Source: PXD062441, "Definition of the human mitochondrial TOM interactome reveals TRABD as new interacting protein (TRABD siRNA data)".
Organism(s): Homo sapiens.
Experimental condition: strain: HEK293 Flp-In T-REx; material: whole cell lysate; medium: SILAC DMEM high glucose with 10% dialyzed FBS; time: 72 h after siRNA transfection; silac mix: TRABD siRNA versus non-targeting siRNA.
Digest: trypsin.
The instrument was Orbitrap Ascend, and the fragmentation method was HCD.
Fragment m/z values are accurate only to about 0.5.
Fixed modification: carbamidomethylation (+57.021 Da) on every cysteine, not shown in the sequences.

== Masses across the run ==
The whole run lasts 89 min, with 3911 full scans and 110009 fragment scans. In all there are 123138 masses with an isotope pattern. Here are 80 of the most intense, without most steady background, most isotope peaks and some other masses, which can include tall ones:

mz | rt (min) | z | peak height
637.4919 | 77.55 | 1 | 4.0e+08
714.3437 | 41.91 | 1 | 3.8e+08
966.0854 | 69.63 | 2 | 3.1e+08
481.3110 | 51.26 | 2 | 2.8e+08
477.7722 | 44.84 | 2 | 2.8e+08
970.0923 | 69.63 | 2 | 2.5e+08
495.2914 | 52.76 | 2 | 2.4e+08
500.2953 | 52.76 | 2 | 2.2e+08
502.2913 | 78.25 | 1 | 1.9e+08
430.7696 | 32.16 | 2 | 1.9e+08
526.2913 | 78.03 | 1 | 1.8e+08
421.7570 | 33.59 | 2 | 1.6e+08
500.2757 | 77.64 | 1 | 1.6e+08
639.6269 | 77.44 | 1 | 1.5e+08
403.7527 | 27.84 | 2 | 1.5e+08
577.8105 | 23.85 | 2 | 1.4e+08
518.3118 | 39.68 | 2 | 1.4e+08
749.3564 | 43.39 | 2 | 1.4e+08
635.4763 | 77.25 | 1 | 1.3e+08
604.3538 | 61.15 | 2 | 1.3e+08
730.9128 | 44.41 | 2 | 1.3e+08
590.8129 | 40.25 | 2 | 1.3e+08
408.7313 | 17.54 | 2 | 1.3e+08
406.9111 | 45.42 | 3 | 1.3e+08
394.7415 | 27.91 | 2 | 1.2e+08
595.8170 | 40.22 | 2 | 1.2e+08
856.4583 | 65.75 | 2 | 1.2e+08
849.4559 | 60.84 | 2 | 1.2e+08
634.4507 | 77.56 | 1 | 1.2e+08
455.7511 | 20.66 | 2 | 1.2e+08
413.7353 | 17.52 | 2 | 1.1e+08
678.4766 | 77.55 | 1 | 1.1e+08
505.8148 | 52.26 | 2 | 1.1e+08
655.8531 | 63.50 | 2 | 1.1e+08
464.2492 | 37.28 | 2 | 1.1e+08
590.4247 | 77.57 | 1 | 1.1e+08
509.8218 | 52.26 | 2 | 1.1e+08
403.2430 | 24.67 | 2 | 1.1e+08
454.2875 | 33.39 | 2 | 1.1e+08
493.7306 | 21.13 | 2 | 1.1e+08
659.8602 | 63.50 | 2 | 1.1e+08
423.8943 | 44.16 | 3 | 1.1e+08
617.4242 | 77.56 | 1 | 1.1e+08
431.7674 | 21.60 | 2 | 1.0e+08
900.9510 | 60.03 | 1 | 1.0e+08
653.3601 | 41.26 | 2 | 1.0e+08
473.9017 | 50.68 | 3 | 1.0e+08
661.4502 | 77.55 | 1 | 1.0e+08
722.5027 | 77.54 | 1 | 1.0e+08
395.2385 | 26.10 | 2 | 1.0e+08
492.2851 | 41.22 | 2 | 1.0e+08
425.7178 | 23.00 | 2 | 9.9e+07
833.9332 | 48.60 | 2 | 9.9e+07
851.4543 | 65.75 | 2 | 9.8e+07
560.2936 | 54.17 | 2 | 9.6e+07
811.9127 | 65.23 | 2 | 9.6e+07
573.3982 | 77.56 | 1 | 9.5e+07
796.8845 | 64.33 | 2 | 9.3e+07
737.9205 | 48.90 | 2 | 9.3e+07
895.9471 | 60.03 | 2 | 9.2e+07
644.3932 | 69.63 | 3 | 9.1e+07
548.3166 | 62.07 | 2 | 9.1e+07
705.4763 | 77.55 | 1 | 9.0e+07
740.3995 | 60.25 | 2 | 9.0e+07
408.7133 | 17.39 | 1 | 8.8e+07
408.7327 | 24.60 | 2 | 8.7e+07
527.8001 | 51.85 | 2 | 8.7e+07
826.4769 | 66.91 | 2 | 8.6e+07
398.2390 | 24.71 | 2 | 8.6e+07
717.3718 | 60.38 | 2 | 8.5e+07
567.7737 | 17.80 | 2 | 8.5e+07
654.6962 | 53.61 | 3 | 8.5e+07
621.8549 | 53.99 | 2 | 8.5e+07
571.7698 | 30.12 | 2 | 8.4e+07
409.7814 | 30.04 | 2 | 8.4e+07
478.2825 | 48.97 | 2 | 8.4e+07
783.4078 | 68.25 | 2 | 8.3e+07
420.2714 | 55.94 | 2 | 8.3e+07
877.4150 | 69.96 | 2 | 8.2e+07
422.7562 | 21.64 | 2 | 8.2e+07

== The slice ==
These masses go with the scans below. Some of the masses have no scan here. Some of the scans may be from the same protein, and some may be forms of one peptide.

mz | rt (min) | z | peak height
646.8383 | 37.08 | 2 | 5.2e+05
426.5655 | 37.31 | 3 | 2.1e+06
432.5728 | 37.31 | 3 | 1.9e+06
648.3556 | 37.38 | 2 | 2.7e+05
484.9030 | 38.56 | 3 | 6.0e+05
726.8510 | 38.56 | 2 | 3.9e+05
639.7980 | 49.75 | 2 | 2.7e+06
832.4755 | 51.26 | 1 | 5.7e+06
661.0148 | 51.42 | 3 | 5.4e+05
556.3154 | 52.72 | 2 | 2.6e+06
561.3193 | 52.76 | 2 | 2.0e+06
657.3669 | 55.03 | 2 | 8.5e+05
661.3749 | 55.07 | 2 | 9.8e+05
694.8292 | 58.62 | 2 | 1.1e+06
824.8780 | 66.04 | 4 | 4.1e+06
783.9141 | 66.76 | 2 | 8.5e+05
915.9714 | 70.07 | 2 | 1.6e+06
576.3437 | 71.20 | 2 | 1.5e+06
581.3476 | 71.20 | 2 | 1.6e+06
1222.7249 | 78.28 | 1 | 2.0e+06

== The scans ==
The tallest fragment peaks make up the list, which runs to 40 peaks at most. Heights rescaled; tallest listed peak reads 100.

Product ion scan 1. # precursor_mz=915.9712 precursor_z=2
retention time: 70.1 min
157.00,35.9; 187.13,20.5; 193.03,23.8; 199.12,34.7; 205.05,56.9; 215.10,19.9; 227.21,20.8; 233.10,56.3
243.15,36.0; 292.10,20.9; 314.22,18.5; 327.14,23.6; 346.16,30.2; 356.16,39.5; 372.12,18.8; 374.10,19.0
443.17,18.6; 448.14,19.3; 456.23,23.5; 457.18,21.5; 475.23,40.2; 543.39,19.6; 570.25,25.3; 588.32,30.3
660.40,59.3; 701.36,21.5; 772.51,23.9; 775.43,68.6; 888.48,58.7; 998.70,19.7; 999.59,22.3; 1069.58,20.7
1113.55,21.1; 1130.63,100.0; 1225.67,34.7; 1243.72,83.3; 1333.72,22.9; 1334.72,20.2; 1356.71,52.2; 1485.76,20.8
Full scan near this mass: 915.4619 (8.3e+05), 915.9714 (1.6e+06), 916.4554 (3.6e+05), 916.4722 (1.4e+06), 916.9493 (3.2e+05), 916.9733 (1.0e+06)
Best match: TMLELLNQLDGFEATK[Label:13C(6)15N(2)] (99%)
Protein: 26S proteasome regulatory subunit 8 (PSMC5, P62195)
Fragment matches: 205.05 [a2] | 215.10 [b2-H2O] | 233.10 [b2] | 327.14 [y3] | 346.16 [b3] | 456.23 [y4] | 475.23 [b4] | 570.25 [b5-H2O] | 588.32 [b5] | 660.40 [y6] | 701.36 [b6] | 775.43 [y7] | 888.48 [y8] | 999.59 [y9-NH3] | 1113.55 [y10-NH3] | 1130.63 [y10] | 1243.72 [y11] | 1356.71 [y12] | 1485.76 [y13]

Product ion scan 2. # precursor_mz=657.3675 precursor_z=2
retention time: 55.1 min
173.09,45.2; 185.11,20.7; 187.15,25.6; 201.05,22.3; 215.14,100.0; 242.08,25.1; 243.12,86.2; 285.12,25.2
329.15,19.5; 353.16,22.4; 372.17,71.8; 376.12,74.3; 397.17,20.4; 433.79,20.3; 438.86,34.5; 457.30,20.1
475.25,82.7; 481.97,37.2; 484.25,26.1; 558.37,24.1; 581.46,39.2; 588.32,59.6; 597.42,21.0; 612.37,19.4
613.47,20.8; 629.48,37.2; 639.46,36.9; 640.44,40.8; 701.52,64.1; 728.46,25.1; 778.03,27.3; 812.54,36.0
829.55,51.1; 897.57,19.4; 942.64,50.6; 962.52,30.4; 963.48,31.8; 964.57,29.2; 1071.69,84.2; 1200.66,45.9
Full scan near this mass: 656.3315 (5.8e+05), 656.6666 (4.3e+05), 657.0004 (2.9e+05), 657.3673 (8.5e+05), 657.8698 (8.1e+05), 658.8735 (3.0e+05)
Best match: IEELQLIVNDK (99%)
Protein: 26S proteasome regulatory subunit 8 (PSMC5, P62195)
Fragment matches: 215.14 [a2] | 243.12 [b2] | 372.17 [b3] | 376.12 [y3] | 457.30 [a4] | 475.25 [y4] | 588.32 [y5] | 613.47 [b5] | 701.52 [y6] | 829.55 [y7] | 942.64 [y8] | 1071.69 [y9] | 1200.66 [y10]

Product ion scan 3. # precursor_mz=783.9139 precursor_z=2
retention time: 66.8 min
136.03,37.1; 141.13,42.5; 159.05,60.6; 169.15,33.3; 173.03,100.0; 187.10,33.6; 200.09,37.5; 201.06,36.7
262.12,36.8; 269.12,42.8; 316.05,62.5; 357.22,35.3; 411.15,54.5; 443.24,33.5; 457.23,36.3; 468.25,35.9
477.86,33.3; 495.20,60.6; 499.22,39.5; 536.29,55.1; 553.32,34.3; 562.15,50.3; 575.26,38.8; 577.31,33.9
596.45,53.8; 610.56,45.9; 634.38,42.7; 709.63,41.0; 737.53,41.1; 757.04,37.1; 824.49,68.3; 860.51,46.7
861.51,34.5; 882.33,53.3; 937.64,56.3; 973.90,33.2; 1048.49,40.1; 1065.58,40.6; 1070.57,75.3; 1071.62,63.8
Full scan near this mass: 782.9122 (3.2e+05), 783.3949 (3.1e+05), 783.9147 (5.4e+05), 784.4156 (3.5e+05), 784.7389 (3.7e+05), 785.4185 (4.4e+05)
Best match: SLDWQIDVDLLNK[Label:13C(6)15N(2)] (99%)
Protein: 26S proteasome non-ATPase regulatory subunit 6 (PSMD6, Q15008)
Fragment matches: 159.05 [Imm-W] | 173.03 [a2] | 269.12 [y2] | 316.05 [b3] | 495.20 [y4] | 610.56 [y5] | 709.63 [y6] | 824.49 [y7] | 937.64 [y8] | 1065.58 [y9]

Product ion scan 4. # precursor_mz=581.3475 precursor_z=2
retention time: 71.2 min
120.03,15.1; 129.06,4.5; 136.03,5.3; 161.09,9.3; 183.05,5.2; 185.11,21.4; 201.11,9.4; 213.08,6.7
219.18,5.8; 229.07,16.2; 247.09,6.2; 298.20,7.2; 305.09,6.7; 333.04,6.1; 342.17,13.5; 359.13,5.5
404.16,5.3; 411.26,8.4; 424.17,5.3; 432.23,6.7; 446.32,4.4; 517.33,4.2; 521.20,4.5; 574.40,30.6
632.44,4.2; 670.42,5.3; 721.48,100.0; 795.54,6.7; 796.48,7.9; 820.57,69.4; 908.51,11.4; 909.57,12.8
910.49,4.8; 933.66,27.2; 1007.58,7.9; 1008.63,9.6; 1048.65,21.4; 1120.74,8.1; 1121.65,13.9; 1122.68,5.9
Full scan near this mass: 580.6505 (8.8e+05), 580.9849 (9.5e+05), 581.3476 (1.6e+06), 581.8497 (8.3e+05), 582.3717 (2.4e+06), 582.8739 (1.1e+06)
Best match: LDIVFYLLR[Label:13C(6)15N(4)] (99%)
Protein: 26S proteasome non-ATPase regulatory subunit 6 (PSMD6, Q15008)
Fragment matches: 120.03 [Imm-F] | 136.03 [Imm-Y] | 185.11 [y1] | 201.11 [a2] | 229.07 [b2] | 298.20 [y2] | 342.17 [b3] | 411.26 [y3] | 574.40 [y4] | 721.48 [y5] | 820.57 [y6] | 933.66 [y7] | 1048.65 [y8]

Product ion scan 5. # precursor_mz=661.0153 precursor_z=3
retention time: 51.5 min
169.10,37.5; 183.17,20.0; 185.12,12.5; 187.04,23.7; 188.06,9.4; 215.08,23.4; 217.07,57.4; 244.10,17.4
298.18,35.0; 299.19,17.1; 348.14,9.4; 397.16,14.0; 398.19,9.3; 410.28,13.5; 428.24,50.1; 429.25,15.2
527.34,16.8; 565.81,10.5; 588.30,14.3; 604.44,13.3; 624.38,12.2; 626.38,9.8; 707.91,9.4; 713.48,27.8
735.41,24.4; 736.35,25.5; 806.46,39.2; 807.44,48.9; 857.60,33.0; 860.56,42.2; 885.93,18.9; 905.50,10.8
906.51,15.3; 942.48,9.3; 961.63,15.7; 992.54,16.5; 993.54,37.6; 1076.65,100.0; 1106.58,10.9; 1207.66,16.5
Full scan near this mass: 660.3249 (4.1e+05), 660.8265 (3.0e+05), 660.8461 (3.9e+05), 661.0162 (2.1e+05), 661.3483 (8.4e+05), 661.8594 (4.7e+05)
Best match: PLENLEEEGLPK[Label:13C(6)15N(2)]NPDLR[Label:13C(6)15N(4)] (99%)
Protein: 26S proteasome non-ATPase regulatory subunit 6 (PSMD6, Q15008)
Fragment matches: 183.17 [a2] | 185.12 [y1] | 298.18 [y2] | 624.38 [y5] | 707.91 [y12++] | 736.35 [b13++] | 807.44 [b7-H2O] | 857.60 [y7] | 885.93 [y15++] | 942.48 [y16++] | 1106.58 [b10-H2O]

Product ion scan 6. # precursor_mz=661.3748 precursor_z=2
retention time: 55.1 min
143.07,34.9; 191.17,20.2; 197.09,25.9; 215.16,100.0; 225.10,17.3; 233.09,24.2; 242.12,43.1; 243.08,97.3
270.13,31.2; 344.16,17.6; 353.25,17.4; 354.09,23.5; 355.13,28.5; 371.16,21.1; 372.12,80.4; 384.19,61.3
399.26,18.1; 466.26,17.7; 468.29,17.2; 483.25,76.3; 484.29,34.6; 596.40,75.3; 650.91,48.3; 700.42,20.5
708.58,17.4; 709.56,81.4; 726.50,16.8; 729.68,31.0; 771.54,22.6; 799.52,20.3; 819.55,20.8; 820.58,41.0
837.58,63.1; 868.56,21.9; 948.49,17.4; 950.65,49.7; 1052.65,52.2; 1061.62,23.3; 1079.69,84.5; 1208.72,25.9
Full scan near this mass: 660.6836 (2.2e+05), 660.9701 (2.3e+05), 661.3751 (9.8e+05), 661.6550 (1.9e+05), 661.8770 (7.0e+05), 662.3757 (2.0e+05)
Relative to scan 2, the neutral mass is about 8.01 Da heavier. The peaks in common include that scan's b2 and b3. Moved by the same mass: that scan's y3 to 384.19, y4 to 483.25, y5 to 596.40, y6 to 709.56, y7 to 837.58.
Best match: IEELQLIVNDK[Label:13C(6)15N(2)] (99%)
Protein: 26S proteasome regulatory subunit 8 (PSMC5, P62195)
Fragment matches: 215.16 [a2] | 225.10 [b2-H2O] | 243.08 [b2] | 270.13 [y2] | 344.16 [a3] | 354.09 [b3-H2O] | 355.13 [y6++ or b3-NH3] | 372.12 [b3] | 384.19 [y3] | 466.26 [y4-NH3] | 468.29 [b4-NH3] | 483.25 [y4] | 596.40 [y5] | 708.58 [b6-H2O] | 709.56 [y6] | 726.50 [b6] | 819.55 [y7-H2O] | 837.58 [y7] | 950.65 [y8] | 1052.65 [b9] | 1061.62 [y9-H2O] | 1079.69 [y9] | 1208.72 [y10]

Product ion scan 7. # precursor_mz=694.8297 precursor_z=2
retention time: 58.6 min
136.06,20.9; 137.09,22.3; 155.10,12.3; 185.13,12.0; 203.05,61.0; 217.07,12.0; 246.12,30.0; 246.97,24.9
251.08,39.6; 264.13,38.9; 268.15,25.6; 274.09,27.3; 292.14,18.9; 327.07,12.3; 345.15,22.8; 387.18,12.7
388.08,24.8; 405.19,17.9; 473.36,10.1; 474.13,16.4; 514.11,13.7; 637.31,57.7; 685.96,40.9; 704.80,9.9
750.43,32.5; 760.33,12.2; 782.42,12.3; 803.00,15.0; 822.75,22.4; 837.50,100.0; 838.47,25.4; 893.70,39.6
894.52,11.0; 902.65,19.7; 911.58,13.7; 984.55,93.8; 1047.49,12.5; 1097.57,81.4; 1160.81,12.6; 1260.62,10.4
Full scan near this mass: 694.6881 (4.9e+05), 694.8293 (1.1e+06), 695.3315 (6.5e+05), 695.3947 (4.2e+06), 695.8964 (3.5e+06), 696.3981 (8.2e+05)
Best match: QYLFSLYECR[Label:13C(6)15N(4)] (99%)
Protein: 26S proteasome non-ATPase regulatory subunit 6 (PSMD6, Q15008)
Fragment matches: 136.06 [Imm-Y] | 185.13 [y1] | 264.13 [a2] | 274.09 [b2-H2O] | 292.14 [b2] | 345.15 [y2] | 387.18 [b3-H2O] | 388.08 [b3-NH3] | 405.19 [b3] | 474.13 [y3] | 637.31 [y4] | 685.96 [precursor-H2O++] | 750.43 [y5] | 837.50 [y6] | 838.47 [y6 isotope] | 984.55 [y7] | 1097.57 [y8] | 1260.62 [y9]

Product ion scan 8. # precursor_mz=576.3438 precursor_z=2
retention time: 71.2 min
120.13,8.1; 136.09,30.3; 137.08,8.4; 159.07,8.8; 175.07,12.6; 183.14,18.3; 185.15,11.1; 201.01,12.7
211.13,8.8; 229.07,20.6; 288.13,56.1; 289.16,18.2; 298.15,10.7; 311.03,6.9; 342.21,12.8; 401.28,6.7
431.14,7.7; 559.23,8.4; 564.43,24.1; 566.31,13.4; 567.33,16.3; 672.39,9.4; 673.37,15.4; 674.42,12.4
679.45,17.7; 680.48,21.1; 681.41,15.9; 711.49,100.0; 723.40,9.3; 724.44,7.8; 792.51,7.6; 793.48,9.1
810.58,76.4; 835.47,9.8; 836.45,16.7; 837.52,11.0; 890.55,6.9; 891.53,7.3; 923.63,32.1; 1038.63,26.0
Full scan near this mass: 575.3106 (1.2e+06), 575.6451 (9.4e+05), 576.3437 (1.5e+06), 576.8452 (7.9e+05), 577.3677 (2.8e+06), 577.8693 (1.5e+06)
Against scan 4, the neutral mass is about 10.01 Da lighter. The peaks in common include scan 4's b2 and b3. Shifted by that mass: scan 4's y1 to 175.07, y2 to 288.13, y3 to 401.28, y4 to 564.43, y5 to 711.49.
Best match: LDIVFYLLR (99%)
Protein: 26S proteasome non-ATPase regulatory subunit 6 (PSMD6, Q15008)
Fragment matches: 120.13 [Imm-F] | 136.09 [Imm-Y] | 175.07 [y1] | 201.01 [a2] | 211.13 [b2-H2O] | 229.07 [b2] | 288.13 [y2] | 342.21 [b3] | 401.28 [y3] | 564.43 [y4] | 567.33 [precursor-H2O++] | 711.49 [y5] | 723.40 [a6] | 792.51 [y6-H2O] | 793.48 [y6-NH3] | 810.58 [y6] | 923.63 [y7] | 1038.63 [y8]

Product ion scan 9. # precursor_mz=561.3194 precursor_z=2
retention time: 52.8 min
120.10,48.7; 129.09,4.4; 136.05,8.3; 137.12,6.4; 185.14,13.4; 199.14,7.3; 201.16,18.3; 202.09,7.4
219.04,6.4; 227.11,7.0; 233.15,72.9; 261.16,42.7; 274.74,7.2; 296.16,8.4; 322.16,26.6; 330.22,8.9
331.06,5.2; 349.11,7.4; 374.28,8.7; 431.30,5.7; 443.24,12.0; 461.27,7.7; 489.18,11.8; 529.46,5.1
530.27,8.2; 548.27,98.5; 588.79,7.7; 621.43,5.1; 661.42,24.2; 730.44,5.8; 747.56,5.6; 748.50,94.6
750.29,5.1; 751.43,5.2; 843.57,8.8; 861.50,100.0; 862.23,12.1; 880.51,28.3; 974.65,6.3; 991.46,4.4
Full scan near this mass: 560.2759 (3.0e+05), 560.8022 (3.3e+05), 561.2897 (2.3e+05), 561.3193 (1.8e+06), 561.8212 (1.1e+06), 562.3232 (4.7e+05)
Best match: FLLSLPEHR[Label:13C(6)15N(4)] (99%)
Protein: 26S proteasome non-ATPase regulatory subunit 6 (PSMD6, Q15008)
Fragment matches: 185.14 [y1] | 233.15 [a2] | 261.16 [b2] | 274.74 [y4++] | 322.16 [y2] | 374.28 [b3] | 431.30 [y7++] | 443.24 [b4-H2O] | 461.27 [b4] | 530.27 [y4-H2O] | 548.27 [y4] | 661.42 [y5] | 730.44 [y6-H2O] | 748.50 [y6] | 843.57 [y7-H2O] | 861.50 [y7] | 974.65 [y8]

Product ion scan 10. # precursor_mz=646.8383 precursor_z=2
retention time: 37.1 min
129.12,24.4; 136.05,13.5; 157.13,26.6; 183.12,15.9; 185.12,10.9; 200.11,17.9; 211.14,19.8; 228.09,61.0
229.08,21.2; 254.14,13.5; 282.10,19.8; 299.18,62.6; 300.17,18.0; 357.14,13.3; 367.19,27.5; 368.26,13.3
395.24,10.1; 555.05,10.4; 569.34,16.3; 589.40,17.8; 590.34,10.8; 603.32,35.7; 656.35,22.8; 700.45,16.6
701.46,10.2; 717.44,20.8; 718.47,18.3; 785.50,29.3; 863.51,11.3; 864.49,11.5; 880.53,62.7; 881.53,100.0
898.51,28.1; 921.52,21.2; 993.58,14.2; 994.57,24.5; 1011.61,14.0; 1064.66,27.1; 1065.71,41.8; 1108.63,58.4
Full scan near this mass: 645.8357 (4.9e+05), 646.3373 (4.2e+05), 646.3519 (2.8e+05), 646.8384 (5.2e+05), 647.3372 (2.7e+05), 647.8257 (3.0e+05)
Best match: SPPLLESPDATR[Label:13C(6)15N(4)] (99%)
Protein: Sorting nexin-17 (SNX17, Q15036)
Fragment matches: 157.13 [a2] | 185.12 [b2 or y1] | 254.14 [a3] | 282.10 [b3] | 357.14 [y3] | 367.19 [a4] | 395.24 [b4] | 555.05 [y10++] | 569.34 [y5] | 603.32 [y11++] | 656.35 [y6] | 785.50 [y7] | 880.53 [y8-H2O] | 898.51 [y8] | 993.58 [y9-H2O] | 994.57 [y9-NH3] | 1011.61 [y9] | 1108.63 [y10]

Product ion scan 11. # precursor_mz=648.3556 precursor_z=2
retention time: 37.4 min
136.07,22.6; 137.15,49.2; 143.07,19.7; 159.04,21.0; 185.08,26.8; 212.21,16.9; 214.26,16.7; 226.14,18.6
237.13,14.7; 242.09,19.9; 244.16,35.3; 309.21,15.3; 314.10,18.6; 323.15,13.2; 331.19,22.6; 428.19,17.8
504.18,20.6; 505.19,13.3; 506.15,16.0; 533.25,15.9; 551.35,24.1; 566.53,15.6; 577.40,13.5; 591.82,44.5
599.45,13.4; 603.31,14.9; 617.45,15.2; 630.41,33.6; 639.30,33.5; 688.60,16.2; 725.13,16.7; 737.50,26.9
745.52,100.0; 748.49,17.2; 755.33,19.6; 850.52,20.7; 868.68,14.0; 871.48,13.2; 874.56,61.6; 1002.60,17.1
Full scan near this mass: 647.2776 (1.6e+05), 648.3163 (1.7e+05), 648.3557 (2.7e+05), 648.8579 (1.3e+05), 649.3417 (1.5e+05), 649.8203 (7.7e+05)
Best match: IGDK[Label:13C(6)15N(2)]EGALTAFR[Label:13C(6)15N(4)] (99%)
Protein: 26S proteasome non-ATPase regulatory subunit 6 (PSMD6, Q15008)
Fragment matches: 143.07 [a2] | 185.08 [y1] | 314.10 [y2-H2O] | 504.18 [y4] | 506.15 [y9++] | 533.25 [b5-H2O] | 551.35 [b5] | 591.82 [y11++] | 599.45 [y5-H2O] | 617.45 [y5] | 639.30 [precursor-H2O++] | 688.60 [y6] | 745.52 [y7] | 874.56 [y8]

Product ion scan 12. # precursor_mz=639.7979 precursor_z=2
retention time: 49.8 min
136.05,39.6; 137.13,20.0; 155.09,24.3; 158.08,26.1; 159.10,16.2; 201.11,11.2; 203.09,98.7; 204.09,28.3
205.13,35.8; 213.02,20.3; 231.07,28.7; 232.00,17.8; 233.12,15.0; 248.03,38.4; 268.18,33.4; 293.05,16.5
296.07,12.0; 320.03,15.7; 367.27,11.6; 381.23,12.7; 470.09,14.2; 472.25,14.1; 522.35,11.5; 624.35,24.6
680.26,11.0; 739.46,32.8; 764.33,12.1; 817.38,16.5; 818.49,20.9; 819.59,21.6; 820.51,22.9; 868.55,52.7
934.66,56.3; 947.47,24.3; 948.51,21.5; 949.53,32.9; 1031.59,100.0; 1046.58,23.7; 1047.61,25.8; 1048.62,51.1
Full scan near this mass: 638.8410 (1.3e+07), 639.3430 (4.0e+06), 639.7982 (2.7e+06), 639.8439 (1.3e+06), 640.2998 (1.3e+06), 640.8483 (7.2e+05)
Best match: SCYEDGWLIK[Label:13C(6)15N(2)] (99%)
Protein: Glycine cleavage system H protein, mitochondrial (GCSH, P23434)
Fragment matches: 136.05 [Imm-Y] | 155.09 [y1] | 159.10 [Imm-W] | 248.03 [b2] | 268.18 [y2] | 381.23 [y3] | 624.35 [y5] | 739.46 [y6] | 868.55 [y7] | 1031.59 [y8]

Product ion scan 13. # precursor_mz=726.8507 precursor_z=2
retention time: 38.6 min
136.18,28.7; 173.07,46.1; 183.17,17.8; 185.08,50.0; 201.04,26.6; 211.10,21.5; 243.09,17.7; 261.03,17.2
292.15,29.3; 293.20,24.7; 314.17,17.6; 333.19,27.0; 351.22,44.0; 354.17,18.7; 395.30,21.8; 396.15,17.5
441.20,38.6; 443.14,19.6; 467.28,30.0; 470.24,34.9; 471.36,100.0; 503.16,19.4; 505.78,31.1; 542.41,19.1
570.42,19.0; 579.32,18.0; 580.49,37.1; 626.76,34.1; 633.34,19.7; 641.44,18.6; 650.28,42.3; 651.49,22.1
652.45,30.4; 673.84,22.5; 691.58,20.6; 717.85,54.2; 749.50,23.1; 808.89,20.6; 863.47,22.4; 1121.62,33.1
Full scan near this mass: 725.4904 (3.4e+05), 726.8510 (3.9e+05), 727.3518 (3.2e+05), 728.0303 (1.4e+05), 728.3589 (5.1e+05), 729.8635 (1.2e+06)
Best match: SLIEEGGDWDR[Label:13C(6)15N(4)]R[Label:13C(6)15N(4)] (99%)
Protein: 26S proteasome non-ATPase regulatory subunit 6 (PSMD6, Q15008)
Fragment matches: 173.07 [a2] | 183.17 [b2-H2O] | 185.08 [y1] | 201.04 [b2] | 314.17 [b3] | 333.19 [y2-H2O] | 351.22 [y2] | 441.20 [y7++] | 443.14 [b4] | 505.78 [y8++] | 570.42 [y9++] | 626.76 [y10++] | 652.45 [y4] | 717.85 [precursor-H2O++] | 863.47 [y7-H2O]

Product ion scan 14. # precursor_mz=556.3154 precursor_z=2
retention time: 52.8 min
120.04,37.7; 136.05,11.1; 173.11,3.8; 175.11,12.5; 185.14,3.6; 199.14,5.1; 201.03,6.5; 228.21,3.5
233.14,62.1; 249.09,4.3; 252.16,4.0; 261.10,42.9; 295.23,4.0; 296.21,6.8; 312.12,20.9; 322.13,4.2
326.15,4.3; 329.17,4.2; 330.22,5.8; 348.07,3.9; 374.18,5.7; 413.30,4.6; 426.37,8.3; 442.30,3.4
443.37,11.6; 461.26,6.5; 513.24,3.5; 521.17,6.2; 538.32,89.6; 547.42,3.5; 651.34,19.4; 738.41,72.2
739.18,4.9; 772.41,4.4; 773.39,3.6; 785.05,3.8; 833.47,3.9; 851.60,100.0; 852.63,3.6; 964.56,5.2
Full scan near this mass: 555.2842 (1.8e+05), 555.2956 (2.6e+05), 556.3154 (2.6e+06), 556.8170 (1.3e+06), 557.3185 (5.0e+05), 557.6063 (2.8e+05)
Against scan 9, this peptide measures about 10.01 Da lighter. Shared peaks include scan 9's b2, b3 and b4. Moved by the same mass: scan 9's y1 to 175.11, y2 to 312.12, y4 to 538.32, y5 to 651.34, y6 to 738.41.
Best match: FLLSLPEHR (99%)
Protein: 26S proteasome non-ATPase regulatory subunit 6 (PSMD6, Q15008)
Fragment matches: 175.11 [y1] | 233.14 [a2] | 261.10 [b2] | 295.23 [y2-NH3] | 312.12 [y2] | 326.15 [y5++] | 374.18 [b3] | 426.37 [y7++] | 443.37 [b4-H2O] | 461.26 [b4] | 521.17 [y4-NH3] | 538.32 [y4] | 547.42 [precursor-H2O++] | 651.34 [y5] | 738.41 [y6] | 772.41 [a7] | 833.47 [y7-H2O] | 851.60 [y7] | 852.63 [y7 isotope] | 964.56 [y8]

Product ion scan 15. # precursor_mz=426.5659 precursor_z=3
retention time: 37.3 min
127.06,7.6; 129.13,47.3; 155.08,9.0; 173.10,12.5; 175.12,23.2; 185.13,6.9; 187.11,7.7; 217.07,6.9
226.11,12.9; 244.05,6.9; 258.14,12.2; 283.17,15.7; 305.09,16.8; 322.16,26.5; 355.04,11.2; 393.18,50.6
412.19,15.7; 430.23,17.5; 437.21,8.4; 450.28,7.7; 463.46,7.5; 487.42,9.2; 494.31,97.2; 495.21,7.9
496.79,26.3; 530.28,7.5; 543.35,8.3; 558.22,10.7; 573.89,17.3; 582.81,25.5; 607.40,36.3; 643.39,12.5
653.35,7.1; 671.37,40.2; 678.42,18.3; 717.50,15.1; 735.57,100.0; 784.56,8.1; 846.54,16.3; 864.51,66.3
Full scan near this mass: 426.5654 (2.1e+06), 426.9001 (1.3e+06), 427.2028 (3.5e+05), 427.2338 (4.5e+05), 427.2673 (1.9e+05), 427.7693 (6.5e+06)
Best match: IGDKEGALTAFR (99%)
Protein: 26S proteasome non-ATPase regulatory subunit 6 (PSMD6, Q15008)
Fragment matches: 175.12 [y1] | 258.14 [a3] | 305.09 [y2-NH3] | 322.16 [y2] | 393.18 [y3] | 494.31 [y4] | 495.21 [y4 isotope] | 496.79 [y9++] | 543.35 [b5] | 573.89 [y11-H2O++] | 582.81 [y11++] | 607.40 [y5] | 653.35 [b7-H2O] | 671.37 [b7] | 678.42 [y6] | 735.57 [y7] | 784.56 [b8] | 864.51 [y8]

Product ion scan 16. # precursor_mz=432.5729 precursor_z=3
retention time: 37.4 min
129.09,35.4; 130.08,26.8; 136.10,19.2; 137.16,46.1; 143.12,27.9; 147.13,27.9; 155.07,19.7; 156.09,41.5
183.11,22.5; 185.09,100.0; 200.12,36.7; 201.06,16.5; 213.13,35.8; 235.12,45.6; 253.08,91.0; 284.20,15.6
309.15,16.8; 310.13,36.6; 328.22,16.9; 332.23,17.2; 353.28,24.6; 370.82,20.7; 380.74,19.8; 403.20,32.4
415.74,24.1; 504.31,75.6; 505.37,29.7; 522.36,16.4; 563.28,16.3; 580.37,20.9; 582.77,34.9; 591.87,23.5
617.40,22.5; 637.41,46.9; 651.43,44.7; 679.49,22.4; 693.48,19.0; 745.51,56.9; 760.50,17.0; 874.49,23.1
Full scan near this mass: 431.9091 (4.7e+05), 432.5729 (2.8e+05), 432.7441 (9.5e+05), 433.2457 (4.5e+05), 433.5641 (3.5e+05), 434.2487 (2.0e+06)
The same neutral mass as scan 11, in a different charge state and at about the same time. Recurring here: scan 11's y1, y4, y5, y7, y8 and y11++.
Best match: IGDK[Label:13C(6)15N(2)]EGALTAFR[Label:13C(6)15N(4)] (99%)
Protein: 26S proteasome non-ATPase regulatory subunit 6 (PSMD6, Q15008)
Fragment matches: 143.12 [a2] | 185.09 [y1] | 309.15 [y5++] | 332.23 [y2] | 403.20 [y3] | 504.31 [y4] | 505.37 [y4 isotope] | 563.28 [y10++] | 591.87 [y11++] | 617.40 [y5] | 679.49 [b7] | 745.51 [y7] | 874.49 [y8]

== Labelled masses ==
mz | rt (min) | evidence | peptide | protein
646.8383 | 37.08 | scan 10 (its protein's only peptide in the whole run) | SPPLLESPDATR[Label:13C(6)15N(4)] | SNX17 (rests on one peptide)
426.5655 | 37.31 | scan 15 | IGDKEGALTAFR | PSMD6
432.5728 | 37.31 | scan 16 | IGDK[Label:13C(6)15N(2)]EGALTAFR[Label:13C(6)15N(4)] | PSMD6
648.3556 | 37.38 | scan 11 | IGDK[Label:13C(6)15N(2)]EGALTAFR[Label:13C(6)15N(4)] | PSMD6
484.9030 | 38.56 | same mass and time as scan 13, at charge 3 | SLIEEGGDWDR[Label:13C(6)15N(4)]R[Label:13C(6)15N(4)] | PSMD6
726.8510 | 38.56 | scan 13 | SLIEEGGDWDR[Label:13C(6)15N(4)]R[Label:13C(6)15N(4)] | PSMD6
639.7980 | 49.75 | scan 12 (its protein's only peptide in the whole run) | SCYEDGWLIK[Label:13C(6)15N(2)] | GCSH (rests on one peptide)
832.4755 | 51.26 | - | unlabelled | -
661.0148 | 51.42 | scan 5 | PLENLEEEGLPK[Label:13C(6)15N(2)]NPDLR[Label:13C(6)15N(4)] | PSMD6
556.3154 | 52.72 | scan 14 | FLLSLPEHR | PSMD6
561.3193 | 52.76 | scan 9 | FLLSLPEHR[Label:13C(6)15N(4)] | PSMD6
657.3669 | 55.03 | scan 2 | IEELQLIVNDK | PSMC5
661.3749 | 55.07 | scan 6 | IEELQLIVNDK[Label:13C(6)15N(2)] | PSMC5
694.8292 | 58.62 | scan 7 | QYLFSLYECR[Label:13C(6)15N(4)] | PSMD6
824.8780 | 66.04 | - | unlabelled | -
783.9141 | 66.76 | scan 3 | SLDWQIDVDLLNK[Label:13C(6)15N(2)] | PSMD6
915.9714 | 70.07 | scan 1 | TMLELLNQLDGFEATK[Label:13C(6)15N(2)] | PSMC5
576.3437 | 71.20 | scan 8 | LDIVFYLLR | PSMD6
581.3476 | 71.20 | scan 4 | LDIVFYLLR[Label:13C(6)15N(4)] | PSMD6
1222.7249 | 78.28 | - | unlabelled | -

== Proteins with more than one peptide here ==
- Scans 1, 2 and 6: 2 peptides of 26S proteasome regulatory subunit 8 (PSMC5, P62195). These scans cover residues 28-38 and 272-287 of its 406 residues.
- Scans 3, 4, 5, 7, 8, 9, 11, 13, 14, 15 and 16: 7 peptides of 26S proteasome non-ATPase regulatory subunit 6 (PSMD6, Q15008). These scans cover residues 2-18, 24-32, 60-72, 114-125, 138-146, 166-177 and 258-267 of its 389 residues.